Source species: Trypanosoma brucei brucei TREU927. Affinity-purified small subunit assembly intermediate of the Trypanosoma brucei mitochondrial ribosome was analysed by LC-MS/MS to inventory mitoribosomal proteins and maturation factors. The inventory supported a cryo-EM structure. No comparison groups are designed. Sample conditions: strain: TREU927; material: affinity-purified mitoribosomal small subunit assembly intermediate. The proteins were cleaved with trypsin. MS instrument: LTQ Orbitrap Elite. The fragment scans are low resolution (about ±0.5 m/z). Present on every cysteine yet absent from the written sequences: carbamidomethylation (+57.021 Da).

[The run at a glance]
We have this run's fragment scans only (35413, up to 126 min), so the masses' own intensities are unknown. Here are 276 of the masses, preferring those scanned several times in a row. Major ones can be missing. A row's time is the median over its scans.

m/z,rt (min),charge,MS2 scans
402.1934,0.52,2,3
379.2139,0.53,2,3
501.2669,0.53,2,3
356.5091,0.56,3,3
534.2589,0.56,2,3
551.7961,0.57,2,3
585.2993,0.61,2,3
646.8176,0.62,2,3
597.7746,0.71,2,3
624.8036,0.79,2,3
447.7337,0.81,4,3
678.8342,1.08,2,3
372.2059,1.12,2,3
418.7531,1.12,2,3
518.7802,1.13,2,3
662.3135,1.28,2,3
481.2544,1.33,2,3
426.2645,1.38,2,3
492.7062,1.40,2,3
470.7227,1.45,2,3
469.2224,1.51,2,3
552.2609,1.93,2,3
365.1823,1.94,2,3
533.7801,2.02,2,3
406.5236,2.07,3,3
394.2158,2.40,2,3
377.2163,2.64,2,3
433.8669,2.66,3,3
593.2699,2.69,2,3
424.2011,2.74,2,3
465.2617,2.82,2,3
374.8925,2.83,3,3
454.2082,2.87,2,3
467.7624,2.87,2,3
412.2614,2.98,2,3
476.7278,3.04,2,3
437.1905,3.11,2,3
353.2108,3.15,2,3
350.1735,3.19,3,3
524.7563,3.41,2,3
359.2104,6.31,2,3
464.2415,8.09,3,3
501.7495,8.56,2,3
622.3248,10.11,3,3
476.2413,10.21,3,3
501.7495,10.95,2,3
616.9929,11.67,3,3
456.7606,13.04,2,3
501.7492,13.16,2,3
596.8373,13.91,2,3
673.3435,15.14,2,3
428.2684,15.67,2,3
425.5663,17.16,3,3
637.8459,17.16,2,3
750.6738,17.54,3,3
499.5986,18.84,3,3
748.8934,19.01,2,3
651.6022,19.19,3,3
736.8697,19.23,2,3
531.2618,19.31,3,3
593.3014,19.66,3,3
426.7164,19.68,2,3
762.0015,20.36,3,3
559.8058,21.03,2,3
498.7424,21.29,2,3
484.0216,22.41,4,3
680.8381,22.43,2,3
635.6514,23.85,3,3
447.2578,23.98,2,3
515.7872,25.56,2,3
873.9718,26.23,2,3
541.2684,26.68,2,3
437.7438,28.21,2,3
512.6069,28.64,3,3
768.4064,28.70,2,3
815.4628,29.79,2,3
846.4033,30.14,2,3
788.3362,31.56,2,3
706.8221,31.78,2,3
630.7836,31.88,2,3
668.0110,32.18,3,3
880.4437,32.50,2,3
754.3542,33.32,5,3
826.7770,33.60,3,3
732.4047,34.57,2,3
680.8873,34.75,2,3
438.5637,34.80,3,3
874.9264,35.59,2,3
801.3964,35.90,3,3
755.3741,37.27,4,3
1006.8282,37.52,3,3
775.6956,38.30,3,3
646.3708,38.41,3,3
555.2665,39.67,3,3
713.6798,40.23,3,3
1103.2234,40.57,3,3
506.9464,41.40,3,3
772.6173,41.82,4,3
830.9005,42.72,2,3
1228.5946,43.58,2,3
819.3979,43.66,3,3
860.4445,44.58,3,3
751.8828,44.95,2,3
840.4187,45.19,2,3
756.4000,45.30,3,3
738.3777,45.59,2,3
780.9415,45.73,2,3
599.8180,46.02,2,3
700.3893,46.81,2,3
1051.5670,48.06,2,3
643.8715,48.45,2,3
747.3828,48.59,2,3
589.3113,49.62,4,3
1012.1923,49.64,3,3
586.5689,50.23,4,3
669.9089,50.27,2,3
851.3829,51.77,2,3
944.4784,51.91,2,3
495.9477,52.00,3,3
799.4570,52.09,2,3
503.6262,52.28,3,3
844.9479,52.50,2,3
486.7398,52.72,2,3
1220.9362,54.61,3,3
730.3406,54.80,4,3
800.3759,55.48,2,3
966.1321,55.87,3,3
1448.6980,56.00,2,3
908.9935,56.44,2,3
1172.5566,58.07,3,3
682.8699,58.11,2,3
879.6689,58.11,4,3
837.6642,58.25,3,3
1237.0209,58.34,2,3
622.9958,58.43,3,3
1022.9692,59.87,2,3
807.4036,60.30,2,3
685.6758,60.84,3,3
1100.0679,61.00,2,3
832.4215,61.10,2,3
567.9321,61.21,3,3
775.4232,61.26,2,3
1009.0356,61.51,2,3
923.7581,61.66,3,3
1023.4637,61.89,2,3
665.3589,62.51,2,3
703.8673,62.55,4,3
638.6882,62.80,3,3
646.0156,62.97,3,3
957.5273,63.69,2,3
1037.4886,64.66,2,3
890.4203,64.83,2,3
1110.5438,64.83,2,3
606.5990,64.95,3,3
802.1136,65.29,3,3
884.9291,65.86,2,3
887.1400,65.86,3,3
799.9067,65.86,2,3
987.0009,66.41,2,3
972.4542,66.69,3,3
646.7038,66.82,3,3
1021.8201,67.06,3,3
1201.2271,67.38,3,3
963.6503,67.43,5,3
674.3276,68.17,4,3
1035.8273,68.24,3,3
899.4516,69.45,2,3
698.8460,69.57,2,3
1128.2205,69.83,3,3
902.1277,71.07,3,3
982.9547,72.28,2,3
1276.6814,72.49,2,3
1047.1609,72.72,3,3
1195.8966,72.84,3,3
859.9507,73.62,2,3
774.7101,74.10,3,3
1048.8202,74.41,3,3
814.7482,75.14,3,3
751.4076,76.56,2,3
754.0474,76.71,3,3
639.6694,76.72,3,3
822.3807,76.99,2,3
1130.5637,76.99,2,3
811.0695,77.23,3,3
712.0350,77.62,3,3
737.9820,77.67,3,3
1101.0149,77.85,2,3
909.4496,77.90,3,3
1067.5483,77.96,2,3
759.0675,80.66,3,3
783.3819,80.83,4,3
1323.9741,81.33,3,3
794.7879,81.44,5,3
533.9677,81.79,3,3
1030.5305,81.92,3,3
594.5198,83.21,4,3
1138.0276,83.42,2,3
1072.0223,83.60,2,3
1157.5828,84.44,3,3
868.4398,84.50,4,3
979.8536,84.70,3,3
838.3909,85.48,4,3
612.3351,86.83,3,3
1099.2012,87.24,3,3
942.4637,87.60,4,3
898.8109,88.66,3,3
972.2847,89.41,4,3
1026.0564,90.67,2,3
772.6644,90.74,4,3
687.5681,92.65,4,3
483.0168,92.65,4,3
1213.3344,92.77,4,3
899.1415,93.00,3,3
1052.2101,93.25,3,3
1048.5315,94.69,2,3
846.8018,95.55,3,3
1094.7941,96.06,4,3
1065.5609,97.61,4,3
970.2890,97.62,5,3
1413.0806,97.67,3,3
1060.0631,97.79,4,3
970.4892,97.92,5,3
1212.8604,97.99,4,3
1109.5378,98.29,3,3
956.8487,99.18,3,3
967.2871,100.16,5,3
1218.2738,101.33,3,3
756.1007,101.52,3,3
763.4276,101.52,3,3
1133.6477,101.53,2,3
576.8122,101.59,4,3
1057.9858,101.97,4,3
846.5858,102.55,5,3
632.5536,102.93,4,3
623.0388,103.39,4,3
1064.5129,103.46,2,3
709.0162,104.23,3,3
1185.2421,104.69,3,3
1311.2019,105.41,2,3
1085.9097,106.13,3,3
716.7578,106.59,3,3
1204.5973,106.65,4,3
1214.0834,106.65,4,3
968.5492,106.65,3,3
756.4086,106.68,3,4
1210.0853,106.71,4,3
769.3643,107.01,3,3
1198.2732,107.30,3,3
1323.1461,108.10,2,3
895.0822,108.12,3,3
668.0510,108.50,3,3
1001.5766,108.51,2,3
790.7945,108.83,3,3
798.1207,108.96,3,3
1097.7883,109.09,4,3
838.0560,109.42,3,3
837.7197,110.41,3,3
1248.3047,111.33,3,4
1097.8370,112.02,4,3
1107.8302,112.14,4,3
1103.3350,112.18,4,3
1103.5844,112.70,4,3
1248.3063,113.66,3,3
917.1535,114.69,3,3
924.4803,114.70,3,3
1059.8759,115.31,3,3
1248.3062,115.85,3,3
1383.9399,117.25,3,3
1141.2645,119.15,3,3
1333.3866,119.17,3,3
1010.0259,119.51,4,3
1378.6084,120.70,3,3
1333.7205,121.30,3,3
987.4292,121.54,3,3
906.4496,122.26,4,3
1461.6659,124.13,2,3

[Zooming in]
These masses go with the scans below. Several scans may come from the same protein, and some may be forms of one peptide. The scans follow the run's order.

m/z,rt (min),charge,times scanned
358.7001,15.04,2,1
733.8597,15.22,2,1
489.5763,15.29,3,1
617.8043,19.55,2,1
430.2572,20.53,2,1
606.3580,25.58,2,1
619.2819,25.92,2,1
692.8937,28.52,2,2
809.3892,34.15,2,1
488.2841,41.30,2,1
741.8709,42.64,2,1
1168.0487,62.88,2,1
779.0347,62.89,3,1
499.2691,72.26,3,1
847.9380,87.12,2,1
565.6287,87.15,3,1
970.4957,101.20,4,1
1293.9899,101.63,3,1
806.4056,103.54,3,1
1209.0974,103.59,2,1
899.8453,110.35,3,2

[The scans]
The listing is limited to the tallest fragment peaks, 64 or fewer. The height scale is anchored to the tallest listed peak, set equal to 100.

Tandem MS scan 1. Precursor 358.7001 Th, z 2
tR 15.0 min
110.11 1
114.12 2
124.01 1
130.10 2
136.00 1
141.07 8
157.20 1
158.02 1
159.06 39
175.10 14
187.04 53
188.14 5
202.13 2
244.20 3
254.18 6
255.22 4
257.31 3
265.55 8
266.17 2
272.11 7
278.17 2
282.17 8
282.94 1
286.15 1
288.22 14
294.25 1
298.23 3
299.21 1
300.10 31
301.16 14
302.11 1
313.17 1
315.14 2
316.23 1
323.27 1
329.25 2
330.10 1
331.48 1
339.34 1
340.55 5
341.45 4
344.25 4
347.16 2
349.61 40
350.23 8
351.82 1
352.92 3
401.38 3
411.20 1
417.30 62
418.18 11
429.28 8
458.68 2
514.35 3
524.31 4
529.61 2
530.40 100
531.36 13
Suggested sequence: unassigned

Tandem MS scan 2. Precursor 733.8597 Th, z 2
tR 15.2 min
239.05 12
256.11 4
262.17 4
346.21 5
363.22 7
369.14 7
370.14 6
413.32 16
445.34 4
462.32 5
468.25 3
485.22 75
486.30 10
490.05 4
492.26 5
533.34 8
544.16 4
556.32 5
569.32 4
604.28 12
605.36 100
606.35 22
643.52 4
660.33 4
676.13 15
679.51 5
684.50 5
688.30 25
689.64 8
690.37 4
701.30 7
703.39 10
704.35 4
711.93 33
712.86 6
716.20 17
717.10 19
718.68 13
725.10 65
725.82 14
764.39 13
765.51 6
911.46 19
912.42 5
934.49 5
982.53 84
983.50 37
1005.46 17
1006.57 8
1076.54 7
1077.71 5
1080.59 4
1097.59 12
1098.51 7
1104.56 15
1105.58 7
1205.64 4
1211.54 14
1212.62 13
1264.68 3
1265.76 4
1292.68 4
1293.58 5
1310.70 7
Suggested sequence: VRNDAFCAAVTSR
Assignment confidence: 0.99
Peak identities:
  262.17 y2+ +SR
  363.22 y3+ +T
  462.32 y4+ +V
  533.34 y5+ +A
  604.28 y6+ +A
  764.39 y7+ +C
  911.46 y8+ +F
  982.53 y9+ +A
  1097.59 y10+ +D
  1211.54 y11+ +N
  684.50 y12++ +R
  256.11 b2+ +VR
  485.22 b4+ +ND
  556.32 b5+ +A
  703.39 b6+ +F
  934.49 b8+ +CA
  1005.46 b9+ +A
  1104.56 b10+ +V
  1205.64 b11+ +T
  1292.68 b12+ +S
  346.21 y3-NH3+
  445.34 y4-NH3+
  1080.59 y10-NH3+
  239.05 b2-NH3+
  468.25 b4-NH3+
  1076.54 a10+
  1264.68 a12+
  725.10 p-H2O++
  725.82 p-NH3++
  486.30 b4+ isotope
  704.35 b6+ isotope
  765.51 y7+ isotope
  912.42 y8+ isotope
  983.50 y9+ isotope
  1006.57 b9+ isotope
  1098.51 y10+ isotope
  1105.58 b10+ isotope
  1212.62 y11+ isotope

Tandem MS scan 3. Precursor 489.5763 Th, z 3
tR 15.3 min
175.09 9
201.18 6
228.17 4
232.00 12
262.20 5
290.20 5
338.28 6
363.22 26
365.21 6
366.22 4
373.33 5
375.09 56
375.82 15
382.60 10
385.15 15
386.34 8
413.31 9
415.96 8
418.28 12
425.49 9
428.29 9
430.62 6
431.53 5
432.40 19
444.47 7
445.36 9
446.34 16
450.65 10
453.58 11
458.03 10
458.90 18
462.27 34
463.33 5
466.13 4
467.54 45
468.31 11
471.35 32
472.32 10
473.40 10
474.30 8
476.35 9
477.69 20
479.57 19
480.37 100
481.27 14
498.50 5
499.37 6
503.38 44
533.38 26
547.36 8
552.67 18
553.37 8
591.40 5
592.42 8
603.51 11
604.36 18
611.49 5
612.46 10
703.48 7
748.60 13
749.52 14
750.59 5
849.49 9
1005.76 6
Same neutral mass as scan 2, in a different charge state and at about the same time. Recurring here: that scan's b6+, y2+, y3+, y4+, y5+ and y6+.
Suggested sequence: VRNDAFCAAVTSR
Assignment confidence: 0.99
Peak identities:
  175.09 y1+ +R
  262.20 y2+ +S
  363.22 y3+ +T
  462.27 y4+ +V
  533.38 y5+ +A
  604.36 y6+ +A
  382.60 y7++ +C
  703.48 b6+
  432.40 b7++ +C
  467.54 b8++ +A
  503.38 b9++ +A
  552.67 b10++ +V
  603.51 b11++ +T
  458.90 b8-H2O++
  228.17 a2+
  463.33 y4+ isotope

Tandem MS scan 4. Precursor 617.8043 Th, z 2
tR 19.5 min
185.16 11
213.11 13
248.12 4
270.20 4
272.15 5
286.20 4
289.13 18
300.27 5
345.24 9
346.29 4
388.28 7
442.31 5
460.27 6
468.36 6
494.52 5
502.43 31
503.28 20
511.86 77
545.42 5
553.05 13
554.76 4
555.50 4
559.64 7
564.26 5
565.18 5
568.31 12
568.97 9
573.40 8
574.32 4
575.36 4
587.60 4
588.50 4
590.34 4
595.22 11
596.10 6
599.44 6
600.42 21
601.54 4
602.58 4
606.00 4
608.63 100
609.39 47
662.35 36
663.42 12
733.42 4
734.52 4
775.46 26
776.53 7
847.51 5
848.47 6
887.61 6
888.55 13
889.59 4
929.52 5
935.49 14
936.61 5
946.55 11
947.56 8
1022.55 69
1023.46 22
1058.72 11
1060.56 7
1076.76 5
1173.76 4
Suggested sequence: VLSCLCNVNR
Assignment confidence: 0.99
Peak identities:
  289.13 y2+ +NR
  388.28 y3+ +V
  502.43 y4+ +N
  662.35 y5+ +C
  775.46 y6+ +L
  935.49 y7+ +C
  468.36 y7++
  1022.55 y8+ +S
  511.86 y8++
  568.31 y9++ +L
  213.11 b2+ +VL
  300.27 b3+ +S
  460.27 b4+ +C
  573.40 b5+ +L
  733.42 b6+ +C
  847.51 b7+ +N
  946.55 b8+ +V
  1060.56 b9+ +N
  442.31 b4-H2O+
  555.50 b5-H2O+
  929.52 b8-NH3+
  185.16 a2+
  545.42 a5+
  608.63 p-H2O++
  574.32 b5+ isotope
  663.42 y5+ isotope
  776.53 y6+ isotope
  936.61 y7+ isotope
  947.56 b8+ isotope
  1023.46 y8+ isotope

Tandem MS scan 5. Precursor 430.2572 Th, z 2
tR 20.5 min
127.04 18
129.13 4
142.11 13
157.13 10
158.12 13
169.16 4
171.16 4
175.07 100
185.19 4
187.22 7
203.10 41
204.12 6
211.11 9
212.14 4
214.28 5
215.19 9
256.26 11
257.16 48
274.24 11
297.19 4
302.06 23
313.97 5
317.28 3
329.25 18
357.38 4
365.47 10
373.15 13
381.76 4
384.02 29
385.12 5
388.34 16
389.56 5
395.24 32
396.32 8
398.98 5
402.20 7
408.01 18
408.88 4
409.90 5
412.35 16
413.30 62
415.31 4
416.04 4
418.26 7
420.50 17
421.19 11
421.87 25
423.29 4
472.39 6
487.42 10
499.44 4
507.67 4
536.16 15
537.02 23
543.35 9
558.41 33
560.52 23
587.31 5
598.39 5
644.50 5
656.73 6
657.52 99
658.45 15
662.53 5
Suggested sequence: AMVAVALGK
Assignment confidence: 0.99
Peak identities:
  317.28 y3+ +LGK
  388.34 y4+ +A
  487.42 y5+ +V
  558.41 y6+ +A
  657.52 y7+ +V
  329.25 y7++
  203.10 b2+ +AM
  302.06 b3+ +V
  373.15 b4+ +A
  472.39 b5+ +V
  543.35 b6+ +A
  129.13 y1-H2O+
  185.19 b2-H2O+
  175.07 a2+
  274.24 a3+
  421.19 p-H2O++
  658.45 y7+ isotope

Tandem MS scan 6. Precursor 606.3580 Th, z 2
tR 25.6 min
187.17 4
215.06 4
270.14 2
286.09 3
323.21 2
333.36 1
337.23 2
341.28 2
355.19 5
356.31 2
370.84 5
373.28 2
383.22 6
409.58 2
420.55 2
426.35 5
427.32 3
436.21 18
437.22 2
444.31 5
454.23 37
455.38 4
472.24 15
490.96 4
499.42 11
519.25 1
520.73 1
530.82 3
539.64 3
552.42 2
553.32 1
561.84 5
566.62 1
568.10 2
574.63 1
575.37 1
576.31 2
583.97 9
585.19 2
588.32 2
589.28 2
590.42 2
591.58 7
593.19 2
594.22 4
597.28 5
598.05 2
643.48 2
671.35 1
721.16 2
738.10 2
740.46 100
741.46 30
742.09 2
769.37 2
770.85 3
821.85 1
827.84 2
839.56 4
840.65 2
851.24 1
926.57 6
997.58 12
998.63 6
Suggested sequence: TIASVPLQQVR
Assignment confidence: 0.99
Peak identities:
  740.46 y6+
  370.84 y6++
  839.56 y7+ +V
  926.57 y8+ +S
  997.58 y9+ +A
  499.42 y9++
  215.06 b2+ +TI
  286.09 b3+ +A
  373.28 b4+ +S
  472.24 b5+ +V
  355.19 b4-H2O+
  454.23 b5-H2O+
  187.17 a2+
  444.31 a5+
  455.38 b5-H2O+ isotope
  741.46 y6+ isotope
  840.65 y7+ isotope
  998.63 y9+ isotope

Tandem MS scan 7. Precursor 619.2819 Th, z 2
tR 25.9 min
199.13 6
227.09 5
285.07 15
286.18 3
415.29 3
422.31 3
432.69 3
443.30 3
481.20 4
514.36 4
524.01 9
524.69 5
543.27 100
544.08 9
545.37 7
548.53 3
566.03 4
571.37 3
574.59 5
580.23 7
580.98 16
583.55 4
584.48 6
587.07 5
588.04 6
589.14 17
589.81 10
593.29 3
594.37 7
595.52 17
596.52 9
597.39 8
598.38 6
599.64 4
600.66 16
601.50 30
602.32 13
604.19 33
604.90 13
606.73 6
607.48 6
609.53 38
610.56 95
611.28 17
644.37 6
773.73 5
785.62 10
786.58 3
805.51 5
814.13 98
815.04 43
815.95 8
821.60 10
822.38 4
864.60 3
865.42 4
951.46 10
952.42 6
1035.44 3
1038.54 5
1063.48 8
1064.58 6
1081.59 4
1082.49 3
Suggested sequence: not identified

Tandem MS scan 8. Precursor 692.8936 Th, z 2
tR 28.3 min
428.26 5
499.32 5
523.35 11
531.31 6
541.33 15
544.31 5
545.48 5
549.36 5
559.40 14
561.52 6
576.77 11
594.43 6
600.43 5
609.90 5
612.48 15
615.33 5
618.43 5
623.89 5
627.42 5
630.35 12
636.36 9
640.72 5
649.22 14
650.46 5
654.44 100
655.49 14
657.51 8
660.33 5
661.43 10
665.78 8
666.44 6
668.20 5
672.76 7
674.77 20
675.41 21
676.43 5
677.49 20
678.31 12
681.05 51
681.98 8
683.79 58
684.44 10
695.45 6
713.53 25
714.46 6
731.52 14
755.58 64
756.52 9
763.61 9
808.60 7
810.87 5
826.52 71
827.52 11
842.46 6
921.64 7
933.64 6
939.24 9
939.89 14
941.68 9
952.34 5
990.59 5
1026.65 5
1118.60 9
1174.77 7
Suggested sequence: ITGSSIATPPALTR
Assignment confidence: 0.90
Peak identities:
  654.44 y6+
  755.58 y7+ +T
  826.52 y8+ +A
  1026.65 y10+ +SI
  559.40 b6+
  630.35 b7+ +A
  731.52 b8+ +T
  808.60 y8-H2O+
  921.64 y9-H2O+
  428.26 b5-H2O+
  541.33 b6-H2O+
  612.48 b7-H2O+
  713.53 b8-H2O+
  531.31 a6+
  636.36 y13++ or y6-H2O+
  683.79 p-H2O++
  655.49 y6+ isotope
  714.46 b8-H2O+ isotope
  756.52 y7+ isotope
  827.52 y8+ isotope

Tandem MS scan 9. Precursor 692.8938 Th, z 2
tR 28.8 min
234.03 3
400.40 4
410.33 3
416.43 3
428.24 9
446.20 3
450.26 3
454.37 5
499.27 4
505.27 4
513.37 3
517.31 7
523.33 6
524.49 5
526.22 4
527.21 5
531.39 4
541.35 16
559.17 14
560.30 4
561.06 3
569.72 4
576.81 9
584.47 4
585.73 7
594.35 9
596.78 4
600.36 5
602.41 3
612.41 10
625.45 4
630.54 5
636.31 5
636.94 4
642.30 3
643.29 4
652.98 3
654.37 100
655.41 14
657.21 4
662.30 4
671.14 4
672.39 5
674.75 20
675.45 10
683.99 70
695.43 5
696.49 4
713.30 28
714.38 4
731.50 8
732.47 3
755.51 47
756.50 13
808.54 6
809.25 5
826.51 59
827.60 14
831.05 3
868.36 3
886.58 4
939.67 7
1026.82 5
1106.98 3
Same precursor as scan 8. Recurring here: scan 8's b6+, b7+, b8+, y6+, y7+ and y8+.
Suggested sequence: ITGSSIATPPALTR
Assignment confidence: 0.99
Peak identities:
  654.37 y6+
  755.51 y7+ +T
  826.51 y8+ +A
  939.67 y9+ +I
  446.20 b5+
  559.17 b6+ +I
  630.54 b7+ +A
  731.50 b8+ +T
  808.54 y8-H2O+
  576.81 y12-H2O++
  428.24 b5-H2O+
  541.35 b6-H2O+
  612.41 b7-H2O+
  713.30 b8-H2O+
  531.39 a6+
  683.99 p-H2O++
  560.30 b6+ isotope
  655.41 y6+ isotope
  714.38 b8-H2O+ isotope
  732.47 b8+ isotope
  756.50 y7+ isotope
  827.60 y8+ isotope

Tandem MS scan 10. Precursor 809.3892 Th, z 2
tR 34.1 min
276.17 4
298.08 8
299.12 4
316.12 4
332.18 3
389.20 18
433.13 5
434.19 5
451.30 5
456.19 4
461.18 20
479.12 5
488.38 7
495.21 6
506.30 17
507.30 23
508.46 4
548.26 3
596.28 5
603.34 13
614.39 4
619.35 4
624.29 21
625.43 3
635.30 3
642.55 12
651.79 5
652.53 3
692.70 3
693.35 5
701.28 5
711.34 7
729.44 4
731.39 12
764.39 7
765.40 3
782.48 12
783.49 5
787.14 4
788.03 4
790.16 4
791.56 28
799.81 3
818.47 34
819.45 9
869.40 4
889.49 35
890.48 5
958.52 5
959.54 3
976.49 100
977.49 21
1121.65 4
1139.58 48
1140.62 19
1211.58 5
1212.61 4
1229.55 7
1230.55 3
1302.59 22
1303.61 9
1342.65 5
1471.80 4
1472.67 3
Suggested sequence: ESVYYSASQDVLEK
Assignment confidence: 0.99
Peak identities:
  276.17 y2+ +EK
  389.20 y3+ +L
  488.38 y4+ +V
  603.34 y5+ +D
  731.39 y6+ +Q
  818.47 y7+ +S
  889.49 y8+ +A
  976.49 y9+ +S
  1139.58 y10+ +Y
  1302.59 y11+ +Y
  651.79 y11++
  316.12 b3+ +ESV
  479.12 b4+ +Y
  729.44 b6+ +YS
  1229.55 b11+
  1342.65 b12+ +L
  958.52 y9-H2O+
  1121.65 y10-H2O+
  298.08 b3-H2O+
  461.18 b4-H2O+
  624.29 b5-H2O+
  711.34 b6-H2O+
  782.48 b7-H2O+
  869.40 b8-H2O+
  1211.58 b11-H2O+
  451.30 a4+
  614.39 a5+
  701.28 a6+
  625.43 b5-H2O+ isotope
  783.49 b7-H2O+ isotope
  819.45 y7+ isotope
  890.48 y8+ isotope
  977.49 y9+ isotope
  1140.62 y10+ isotope
  1230.55 b11+ isotope
  1303.61 y11+ isotope

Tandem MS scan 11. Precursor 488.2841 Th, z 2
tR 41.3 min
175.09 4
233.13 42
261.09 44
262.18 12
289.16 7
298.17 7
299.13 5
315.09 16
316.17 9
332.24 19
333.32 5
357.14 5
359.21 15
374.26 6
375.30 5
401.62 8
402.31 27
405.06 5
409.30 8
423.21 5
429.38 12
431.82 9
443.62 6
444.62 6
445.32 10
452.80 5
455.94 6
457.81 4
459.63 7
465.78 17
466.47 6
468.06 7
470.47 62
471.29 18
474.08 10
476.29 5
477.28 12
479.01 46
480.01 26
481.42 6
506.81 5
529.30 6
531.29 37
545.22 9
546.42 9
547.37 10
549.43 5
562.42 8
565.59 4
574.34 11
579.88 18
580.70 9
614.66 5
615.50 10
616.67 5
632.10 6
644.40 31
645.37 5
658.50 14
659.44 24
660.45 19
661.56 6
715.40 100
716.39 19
Suggested sequence: LFALELNR
Assignment confidence: 0.99
Peak identities:
  175.09 y1+ +R
  289.16 y2+ +N
  402.31 y3+ +L
  531.29 y4+ +E
  644.40 y5+ +L
  715.40 y6+ +A
  431.82 y7++ +F
  261.09 b2+ +LF
  332.24 b3+ +A
  445.32 b4+ +L
  574.34 b5+ +E
  233.13 a2+
  659.44 a6+
  479.01 p-H2O++
  645.37 y5+ isotope
  716.39 y6+ isotope

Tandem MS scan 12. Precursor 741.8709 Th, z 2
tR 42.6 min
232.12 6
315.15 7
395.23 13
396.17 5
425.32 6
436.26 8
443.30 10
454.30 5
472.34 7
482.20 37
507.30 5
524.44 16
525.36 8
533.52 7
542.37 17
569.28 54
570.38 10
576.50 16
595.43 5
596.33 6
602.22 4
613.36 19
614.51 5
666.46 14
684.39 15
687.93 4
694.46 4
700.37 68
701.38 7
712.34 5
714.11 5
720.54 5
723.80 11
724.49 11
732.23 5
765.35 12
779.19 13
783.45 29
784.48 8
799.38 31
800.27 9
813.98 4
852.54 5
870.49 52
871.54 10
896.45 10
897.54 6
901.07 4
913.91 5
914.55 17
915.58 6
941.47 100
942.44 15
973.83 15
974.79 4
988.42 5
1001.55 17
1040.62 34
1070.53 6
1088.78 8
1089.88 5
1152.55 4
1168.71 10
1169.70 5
Suggested sequence: ATAAQVAAVMSSYGR
Assignment confidence: 0.99
Peak identities:
  232.12 y2+ +GR
  395.23 y3+ +Y
  482.20 y4+ +S
  569.28 y5+ +S
  700.37 y6+ +M
  799.38 y7+ +V
  870.49 y8+ +A
  941.47 y9+ +A
  1040.62 y10+ +V
  1168.71 y11+ +Q
  315.15 b4+
  443.30 b5+ +Q
  542.37 b6+ +V
  613.36 b7+ +A
  684.39 b8+ +A
  783.45 b9+ +V
  914.55 b10+ +M
  1001.55 b11+ +S
  852.54 y8-H2O+
  425.32 b5-H2O+
  524.44 b6-H2O+
  595.43 b7-H2O+
  596.33 b7-NH3+
  666.46 b8-H2O+
  896.45 b10-H2O+
  1070.53 b12-H2O+
  396.17 y3+ isotope
  570.38 y5+ isotope
  614.51 b7+ isotope
  701.38 y6+ isotope
  784.48 b9+ isotope
  800.27 y7+ isotope
  871.54 y8+ isotope
  915.58 b10+ isotope
  942.44 y9+ isotope
  1169.70 y11+ isotope

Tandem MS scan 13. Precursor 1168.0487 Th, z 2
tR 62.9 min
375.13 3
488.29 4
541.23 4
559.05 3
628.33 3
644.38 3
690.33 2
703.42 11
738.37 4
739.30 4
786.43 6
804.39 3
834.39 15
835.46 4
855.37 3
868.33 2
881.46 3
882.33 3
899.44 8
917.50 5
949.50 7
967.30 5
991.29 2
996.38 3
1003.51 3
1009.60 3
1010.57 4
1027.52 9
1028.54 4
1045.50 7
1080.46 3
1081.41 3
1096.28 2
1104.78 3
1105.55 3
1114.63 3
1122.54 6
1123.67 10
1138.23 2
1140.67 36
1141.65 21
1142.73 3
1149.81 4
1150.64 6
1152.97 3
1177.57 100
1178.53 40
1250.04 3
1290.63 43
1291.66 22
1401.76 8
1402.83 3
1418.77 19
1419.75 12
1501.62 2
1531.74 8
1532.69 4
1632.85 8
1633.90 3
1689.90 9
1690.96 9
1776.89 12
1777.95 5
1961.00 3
Suggested sequence: GSEEGVSGTLQLPMDMSQLAER
Assignment confidence: 0.99
Peak identities:
  488.29 y4+
  834.39 y7+ +MSQ
  949.50 y8+ +D
  1080.46 y9+ +M
  1177.57 y10+ +P
  1290.63 y11+ +L
  1418.77 y12+ +Q
  1531.74 y13+ +L
  1689.90 y15+ +GT
  1776.89 y16+ +S
  1096.28 y20++
  804.39 b9+
  917.50 b10+ +L
  1045.50 b11+ +Q
  1501.62 b15+
  1961.00 b19+
  1401.76 y12-NH3+
  541.23 b6-H2O+
  628.33 b7-H2O+
  786.43 b9-H2O+
  899.44 b10-H2O+
  1027.52 b11-H2O+
  1140.67 b12-H2O+
  703.42 y6+ or b8+
  835.46 y7+ isotope
  1141.65 b12-H2O+ isotope
  1178.53 y10+ isotope
  1291.66 y11+ isotope
  1402.83 y12-NH3+ isotope
  1419.75 y12+ isotope
  1532.69 y13+ isotope
  1690.96 y15+ isotope
  1777.95 y16+ isotope

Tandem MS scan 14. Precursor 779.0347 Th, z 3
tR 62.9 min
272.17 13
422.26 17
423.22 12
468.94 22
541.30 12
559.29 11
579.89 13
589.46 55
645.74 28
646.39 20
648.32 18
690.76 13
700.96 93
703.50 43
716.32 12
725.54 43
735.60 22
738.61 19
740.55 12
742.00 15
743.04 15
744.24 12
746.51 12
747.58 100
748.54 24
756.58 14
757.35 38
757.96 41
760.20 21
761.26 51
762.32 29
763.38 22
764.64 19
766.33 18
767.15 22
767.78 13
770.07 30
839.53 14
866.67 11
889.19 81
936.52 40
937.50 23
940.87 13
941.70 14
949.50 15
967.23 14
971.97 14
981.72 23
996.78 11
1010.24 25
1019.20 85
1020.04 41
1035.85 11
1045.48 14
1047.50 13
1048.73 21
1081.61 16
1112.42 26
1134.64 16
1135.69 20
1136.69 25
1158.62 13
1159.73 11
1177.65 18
The same neutral mass as scan 13, at another charge and at about the same time. The peaks in common include that scan's b11+, y8+ and y10+.
Suggested sequence: GSEEGVSGTLQLPMDMSQLAER
Assignment confidence: 0.90
Peak identities:
  703.50 y6+
  949.50 y8+ +DM
  1177.65 y10+ +PM
  589.46 y10++
  645.74 y11++ +L
  766.33 y13++ +LQ
  889.19 y16++ +SGT
  967.23 y18++ +GV
  559.29 b6+
  1045.48 b11+
  1158.62 b12+ +L
  579.89 b12++
  1159.73 b12+ isotope

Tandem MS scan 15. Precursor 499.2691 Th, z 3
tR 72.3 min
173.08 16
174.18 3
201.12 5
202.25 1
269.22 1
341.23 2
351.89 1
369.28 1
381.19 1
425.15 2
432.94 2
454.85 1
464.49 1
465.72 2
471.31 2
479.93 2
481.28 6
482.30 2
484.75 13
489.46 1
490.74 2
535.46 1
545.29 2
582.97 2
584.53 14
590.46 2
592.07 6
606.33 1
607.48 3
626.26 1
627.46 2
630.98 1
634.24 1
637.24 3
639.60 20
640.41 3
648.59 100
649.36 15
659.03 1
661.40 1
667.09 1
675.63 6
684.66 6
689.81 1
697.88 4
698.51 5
Suggested sequence: AAALVKSKCYGEAK
Assignment confidence: 0.55
Peak identities:
  639.60 b12++
  675.63 b13++ +A
  201.12 y2-NH3+

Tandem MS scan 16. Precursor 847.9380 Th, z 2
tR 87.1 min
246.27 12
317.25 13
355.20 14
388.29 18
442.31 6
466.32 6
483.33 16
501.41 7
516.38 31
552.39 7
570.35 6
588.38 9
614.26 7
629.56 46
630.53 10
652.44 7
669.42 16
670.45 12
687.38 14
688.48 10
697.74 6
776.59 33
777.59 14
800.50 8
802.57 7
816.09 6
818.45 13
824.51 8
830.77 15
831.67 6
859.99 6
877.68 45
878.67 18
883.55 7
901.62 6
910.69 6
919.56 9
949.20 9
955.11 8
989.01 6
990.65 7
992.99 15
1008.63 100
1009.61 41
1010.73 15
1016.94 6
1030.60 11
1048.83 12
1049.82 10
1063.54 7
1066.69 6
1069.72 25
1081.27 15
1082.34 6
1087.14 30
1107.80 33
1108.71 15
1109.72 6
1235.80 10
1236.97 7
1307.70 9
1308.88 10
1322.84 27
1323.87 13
Suggested sequence: WSVSQVMTFLQAAAR
Assignment confidence: 0.99
Peak identities:
  317.25 y3+ +AAR
  388.29 y4+ +A
  516.38 y5+ +Q
  629.56 y6+ +L
  776.59 y7+ +F
  877.68 y8+ +T
  1008.63 y9+ +M
  1107.80 y10+ +V
  1235.80 y11+ +Q
  1322.84 y12+ +S
  588.38 b5+
  687.38 b6+ +V
  818.45 b7+ +M
  919.56 b8+ +T
  1066.69 b9+ +F
  1307.70 b11+ +LQ
  990.65 y9-H2O+
  355.20 b3-H2O+
  442.31 b4-H2O+
  570.35 b5-H2O+
  669.42 b6-H2O+
  800.50 b7-H2O+
  901.62 b8-H2O+
  246.27 y2+ or a2+
  630.53 y6+ isotope
  777.59 y7+ isotope
  878.67 y8+ isotope
  1009.61 y9+ isotope
  1108.71 y10+ isotope
  1236.97 y11+ isotope
  1323.87 y12+ isotope

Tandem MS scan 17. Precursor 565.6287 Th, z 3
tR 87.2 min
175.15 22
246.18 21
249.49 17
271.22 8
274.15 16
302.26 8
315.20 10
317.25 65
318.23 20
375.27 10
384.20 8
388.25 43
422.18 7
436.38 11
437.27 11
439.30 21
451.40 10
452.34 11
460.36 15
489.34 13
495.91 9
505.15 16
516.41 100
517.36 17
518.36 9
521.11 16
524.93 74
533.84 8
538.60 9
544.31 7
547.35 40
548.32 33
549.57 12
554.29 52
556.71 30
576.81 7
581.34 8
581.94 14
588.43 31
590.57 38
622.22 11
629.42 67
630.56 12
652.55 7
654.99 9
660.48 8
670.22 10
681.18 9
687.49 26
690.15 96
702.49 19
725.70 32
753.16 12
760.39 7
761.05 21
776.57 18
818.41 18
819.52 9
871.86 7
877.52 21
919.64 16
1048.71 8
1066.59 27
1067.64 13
The same neutral mass as scan 16, in a different charge state and at about the same time. Shared peaks include scan 16's b7+, b9+, y3+, y4+, y5+, y6+, y7+ and y8+.
Suggested sequence: WSVSQVMTFLQAAAR
Assignment confidence: 0.99
Peak identities:
  175.15 y1+ +R
  246.18 y2+ +A
  317.25 y3+ +A
  388.25 y4+ +A
  516.41 y5+ +Q
  629.42 y6+ +L
  315.20 y6++
  776.57 y7+ +F
  877.52 y8+ +T
  439.30 y8++
  505.15 y9++ +M
  554.29 y10++ +V
  274.15 b2+ +WS
  588.43 b5+ +VSQ
  687.49 b6+ +V
  818.41 b7+ +M
  1066.59 b9+ +TF
  533.84 b9++
  590.57 b10++ +L
  690.15 b12++ +QA
  725.70 b13++ +A
  761.05 b14++ +A
  451.40 b8-H2O++
  524.93 b9-H2O++
  581.34 b10-H2O++
  460.36 b4+ or b8++
  517.36 y5+ isotope
  630.56 y6+ isotope
  819.52 b7+ isotope
  1067.64 b9+ isotope

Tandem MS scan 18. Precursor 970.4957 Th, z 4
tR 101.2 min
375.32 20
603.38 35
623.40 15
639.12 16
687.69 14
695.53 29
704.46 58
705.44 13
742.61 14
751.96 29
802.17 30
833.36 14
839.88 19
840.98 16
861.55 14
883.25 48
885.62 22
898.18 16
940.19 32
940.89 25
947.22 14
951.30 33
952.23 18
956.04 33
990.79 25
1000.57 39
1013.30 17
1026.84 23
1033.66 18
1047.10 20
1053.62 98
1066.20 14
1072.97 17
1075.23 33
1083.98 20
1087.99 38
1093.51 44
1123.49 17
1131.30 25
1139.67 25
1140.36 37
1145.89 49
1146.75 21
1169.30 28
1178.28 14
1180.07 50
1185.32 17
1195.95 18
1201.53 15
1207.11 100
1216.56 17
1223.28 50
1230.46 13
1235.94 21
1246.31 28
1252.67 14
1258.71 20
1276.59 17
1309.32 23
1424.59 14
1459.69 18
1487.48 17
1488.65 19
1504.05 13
Suggested sequence: CTAGASVDASDVAALLVEGIVDPHAELLAETVTNNISR
Assignment confidence: 0.90
Peak identities:
  375.32 y3+ +ISR
  603.38 y5+ +NN
  704.46 y6+ +T
  1033.66 y9+ +ETV
  1459.69 y13+
  883.25 y16++ +PHA
  1075.23 y20++
  1139.67 y21++ +E
  833.36 b9+
  1276.59 b14+
  951.30 b20++
  1000.57 b21++ +V
  1488.65 b30++
  1066.20 y20-H2O++
  885.62 b19-H2O++
  705.44 y6+ isotope

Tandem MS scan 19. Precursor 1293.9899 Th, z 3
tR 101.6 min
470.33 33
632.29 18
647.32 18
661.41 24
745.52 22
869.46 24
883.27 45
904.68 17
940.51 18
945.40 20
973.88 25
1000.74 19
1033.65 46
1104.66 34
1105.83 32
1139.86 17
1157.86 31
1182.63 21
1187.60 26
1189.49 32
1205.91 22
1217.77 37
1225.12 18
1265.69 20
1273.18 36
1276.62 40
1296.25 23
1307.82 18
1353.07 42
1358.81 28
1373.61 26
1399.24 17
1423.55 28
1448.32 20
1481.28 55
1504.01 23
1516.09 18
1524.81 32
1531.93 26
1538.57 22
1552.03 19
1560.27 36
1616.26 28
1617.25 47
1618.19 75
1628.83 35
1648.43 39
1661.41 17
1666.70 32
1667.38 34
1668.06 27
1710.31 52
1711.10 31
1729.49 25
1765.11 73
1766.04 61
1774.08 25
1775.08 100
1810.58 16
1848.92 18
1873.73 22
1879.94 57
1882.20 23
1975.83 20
Suggested sequence: CTAGASVDASDVAALLVEGIVDPHAELLAETVTNNISR picked at isotope +1
Assignment confidence: 0.90
Peak identities:
  904.68 y8+
  1033.65 y9+ +E
  1104.66 y10+ +A
  1217.77 y11+ +L
  1668.06 y15+
  1765.11 y16+ +P
  883.27 y16++
  1879.94 y17+ +D
  940.51 y17++
  1139.86 y21++
  1189.49 y22++ +V
  1373.61 y26++
  1617.25 y31++
  1666.70 y32++ +V
  1710.31 y33++ +S
  1774.08 y35++ +GA
  647.32 b7+
  1276.62 b14+
  1000.74 b21++
  1187.60 b13-H2O+
  1766.04 y16+ isotope

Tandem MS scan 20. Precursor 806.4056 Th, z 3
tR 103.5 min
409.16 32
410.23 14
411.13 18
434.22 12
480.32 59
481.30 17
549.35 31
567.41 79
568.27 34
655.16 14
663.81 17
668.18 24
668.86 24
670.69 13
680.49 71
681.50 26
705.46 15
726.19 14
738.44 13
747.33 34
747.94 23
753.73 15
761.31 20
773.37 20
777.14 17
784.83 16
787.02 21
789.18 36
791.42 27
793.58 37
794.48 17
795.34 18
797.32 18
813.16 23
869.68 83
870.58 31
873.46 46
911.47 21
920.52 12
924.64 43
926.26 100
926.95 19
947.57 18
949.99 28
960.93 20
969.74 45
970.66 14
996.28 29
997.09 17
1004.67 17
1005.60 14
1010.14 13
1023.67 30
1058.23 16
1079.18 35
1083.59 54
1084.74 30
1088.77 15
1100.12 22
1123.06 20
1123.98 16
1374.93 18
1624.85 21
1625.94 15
Suggested sequence: CASDDPNLPLPDVVMILSAFSR
Assignment confidence: 0.90
Peak identities:
  409.16 y3+ +FSR
  480.32 y4+ +A
  567.41 y5+ +S
  680.49 y6+ +L
  793.58 y7+ +I
  924.64 y8+ +M
  1023.67 y9+ +V
  668.18 y12++ +PDV
  773.37 y14++ +PL
  434.22 b4+
  549.35 b5+ +D
  873.46 b8+ +PNL
  1083.59 b10+ +PL
  747.33 b14++
  1624.85 b15+ +M
  813.16 b15++
  869.68 b16++ +I
  926.26 b17++ +L
  969.74 b18++ +S
  738.44 b14-H2O++
  996.28 b19-H2O++
  481.30 y4+ isotope
  568.27 y5+ isotope
  681.50 y6+ isotope
  794.48 y7+ isotope
  1084.74 b10+ isotope
  1625.94 b15+ isotope

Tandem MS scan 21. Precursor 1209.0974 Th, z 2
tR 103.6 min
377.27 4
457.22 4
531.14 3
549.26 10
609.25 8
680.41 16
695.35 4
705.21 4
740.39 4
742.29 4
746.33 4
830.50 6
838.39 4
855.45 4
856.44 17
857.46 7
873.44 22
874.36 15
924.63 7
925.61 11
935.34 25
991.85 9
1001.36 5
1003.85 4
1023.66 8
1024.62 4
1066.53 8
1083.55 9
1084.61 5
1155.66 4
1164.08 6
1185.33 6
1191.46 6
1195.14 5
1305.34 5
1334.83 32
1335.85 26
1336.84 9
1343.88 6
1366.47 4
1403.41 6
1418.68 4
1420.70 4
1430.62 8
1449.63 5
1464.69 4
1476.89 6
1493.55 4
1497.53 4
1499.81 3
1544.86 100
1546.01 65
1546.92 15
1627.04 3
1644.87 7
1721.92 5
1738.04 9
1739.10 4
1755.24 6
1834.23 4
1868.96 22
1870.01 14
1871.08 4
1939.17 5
Same neutral mass as scan 20, in a different charge state and at about the same time. The peaks in common include that scan's b5+, b8+, b10+, y6+, y8+ and y9+.
Suggested sequence: CASDDPNLPLPDVVMILSAFSR
Assignment confidence: 0.90
Peak identities:
  680.41 y6+
  924.63 y8+ +MI
  1023.66 y9+ +V
  1334.83 y12+ +PDV
  1544.86 y14+ +PL
  1868.96 y17+ +PNL
  935.34 y17++
  549.26 b5+
  873.44 b8+ +PNL
  1083.55 b10+ +PL
  1738.04 b16+
  531.14 b5-H2O+
  742.29 b7-H2O+
  855.45 b8-H2O+
  856.44 b8-NH3+
  1066.53 b10-NH3+
  1476.89 b14-NH3+
  857.46 b8-NH3+ isotope
  874.36 b8+ isotope
  1024.62 y9+ isotope
  1084.61 b10+ isotope
  1335.85 y12+ isotope
  1546.01 y14+ isotope
  1739.10 b16+ isotope
  1870.01 y17+ isotope

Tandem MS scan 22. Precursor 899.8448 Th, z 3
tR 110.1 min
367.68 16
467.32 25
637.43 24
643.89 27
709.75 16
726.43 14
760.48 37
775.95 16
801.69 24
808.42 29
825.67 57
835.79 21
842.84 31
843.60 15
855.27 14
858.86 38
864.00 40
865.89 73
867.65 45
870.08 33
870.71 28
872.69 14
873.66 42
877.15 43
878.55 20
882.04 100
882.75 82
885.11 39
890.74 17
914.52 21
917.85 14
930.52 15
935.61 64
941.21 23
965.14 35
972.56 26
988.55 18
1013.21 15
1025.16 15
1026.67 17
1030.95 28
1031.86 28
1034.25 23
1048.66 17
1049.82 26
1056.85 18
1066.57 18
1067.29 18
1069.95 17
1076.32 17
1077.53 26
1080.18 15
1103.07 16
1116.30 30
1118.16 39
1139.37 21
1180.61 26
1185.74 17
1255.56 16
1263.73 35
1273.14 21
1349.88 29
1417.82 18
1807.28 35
Suggested sequence: AALLGPELTLQQISTILGGLAAVEYR
Assignment confidence: 0.60
Peak identities:
  467.32 y3+ +EYR
  637.43 y5+ +AV
  878.55 y8+ +GLA
  935.61 y9+ +G
  1048.66 y10+ +L
  1349.88 y13+ +STI
  825.67 b16++
  882.04 b17++ +L
  1030.95 b21++
  1066.57 b22++ +A
  1116.30 b23++ +V
  1180.61 b24++ +E
  1417.82 b14-H2O+

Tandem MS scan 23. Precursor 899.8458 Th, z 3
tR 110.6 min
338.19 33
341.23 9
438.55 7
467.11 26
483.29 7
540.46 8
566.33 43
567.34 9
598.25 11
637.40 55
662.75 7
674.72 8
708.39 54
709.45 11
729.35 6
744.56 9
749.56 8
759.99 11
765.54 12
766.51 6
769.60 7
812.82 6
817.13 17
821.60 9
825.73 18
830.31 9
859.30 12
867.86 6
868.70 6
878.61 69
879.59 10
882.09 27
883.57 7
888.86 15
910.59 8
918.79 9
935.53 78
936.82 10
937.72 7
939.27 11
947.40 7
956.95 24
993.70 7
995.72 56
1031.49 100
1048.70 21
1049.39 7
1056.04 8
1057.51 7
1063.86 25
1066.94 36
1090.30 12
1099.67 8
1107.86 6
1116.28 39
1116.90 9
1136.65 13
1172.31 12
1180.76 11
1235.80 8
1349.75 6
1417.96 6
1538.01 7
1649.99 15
Suggested sequence: AALLGPELTLQQISTILGGLAAVEYR
Assignment confidence: 0.99
Peak identities:
  338.19 y2+ +YR
  566.33 y4+ +VE
  637.40 y5+ +A
  708.39 y6+ +A
  821.60 y7+ +L
  878.61 y8+ +G
  935.53 y9+ +G
  1048.70 y10+ +L
  1349.75 y13+ +STI
  1136.65 y21++
  765.54 b8+
  1235.80 b12+
  1649.99 b16+
  825.73 b16++
  882.09 b17++ +L
  910.59 b18++ +G
  939.27 b19++ +G
  995.72 b20++ +L
  1031.49 b21++ +A
  1066.94 b22++ +A
  1116.28 b23++ +V
  1180.76 b24++ +E
  759.99 b15-H2O++
  341.23 a4+
  567.34 y4+ isotope
  709.45 y6+ isotope
  766.51 b8+ isotope
  879.59 y8+ isotope

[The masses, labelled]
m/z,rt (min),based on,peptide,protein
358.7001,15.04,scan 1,unlabelled,-
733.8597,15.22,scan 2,VRNDAFCAAVTSR,RNA-editing substrate-binding complex 6 protein domain-containing protein (Q389X9)
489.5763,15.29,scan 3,VRNDAFCAAVTSR,RNA-editing substrate-binding complex 6 protein domain-containing protein (Q389X9)
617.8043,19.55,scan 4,VLSCLCNVNR,RNA-editing substrate-binding complex 6 protein domain-containing protein (Q389X9)
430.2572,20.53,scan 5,AMVAVALGK,RNA-editing substrate-binding complex 6 protein domain-containing protein (Q389X9)
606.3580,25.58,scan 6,TIASVPLQQVR,RNA-editing substrate-binding complex 6 protein domain-containing protein (Q389X9)
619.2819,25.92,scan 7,unlabelled,-
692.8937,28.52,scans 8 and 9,ITGSSIATPPALTR,RNA-editing substrate-binding complex 6 protein domain-containing protein (Q389X9)
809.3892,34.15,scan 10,ESVYYSASQDVLEK,RNA-editing substrate-binding complex 6 protein domain-containing protein (Q389X9)
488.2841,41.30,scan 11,LFALELNR,RNA-editing substrate-binding complex 6 protein domain-containing protein (Q389X9)
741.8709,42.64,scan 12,ATAAQVAAVMSSYGR,RNA-editing substrate-binding complex 6 protein domain-containing protein (Q389X9)
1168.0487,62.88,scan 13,GSEEGVSGTLQLPMDMSQLAER,RNA-editing substrate-binding complex 6 protein domain-containing protein (Q389X9)
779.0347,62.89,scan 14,GSEEGVSGTLQLPMDMSQLAER,RNA-editing substrate-binding complex 6 protein domain-containing protein (Q389X9)
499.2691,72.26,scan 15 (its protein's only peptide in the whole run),AAALVKSKCYGEAK (uncertain),"Tb05.3C6.370, if the peptide is right (rests on one peptide)"
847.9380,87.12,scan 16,WSVSQVMTFLQAAAR,RNA-editing substrate-binding complex 6 protein domain-containing protein (Q389X9)
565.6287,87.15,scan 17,WSVSQVMTFLQAAAR,RNA-editing substrate-binding complex 6 protein domain-containing protein (Q389X9)
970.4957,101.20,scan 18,CTAGASVDASDVAALLVEGIVDPHAELLAETVTNNISR,RNA-editing substrate-binding complex 6 protein domain-containing protein (Q389X9)
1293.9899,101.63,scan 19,CTAGASVDASDVAALLVEGIVDPHAELLAETVTNNISR picked at isotope +1,RNA-editing substrate-binding complex 6 protein domain-containing protein (Q389X9)
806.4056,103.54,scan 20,CASDDPNLPLPDVVMILSAFSR,RNA-editing substrate-binding complex 6 protein domain-containing protein (Q389X9)
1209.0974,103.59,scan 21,CASDDPNLPLPDVVMILSAFSR,RNA-editing substrate-binding complex 6 protein domain-containing protein (Q389X9)
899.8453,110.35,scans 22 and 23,AALLGPELTLQQISTILGGLAAVEYR,RNA-editing substrate-binding complex 6 protein domain-containing protein (Q389X9)

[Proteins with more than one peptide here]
- Scans 2, 3, 4, 5, 6, 8, 9, 10, 11, 12, 13, 14, 16, 17, 18, 19, 20, 21 and 23: 13 peptides of RNA-editing substrate-binding complex 6 protein domain-containing protein (Tb10.6k15.0310, Q389X9). These scans cover residues 60-67, 87-97, 206-227, 242-250, 341-364, 393-406, 456-508, 532-546, 549-587 and 676-697 of its 1024 residues. Scan 22 may belong here too.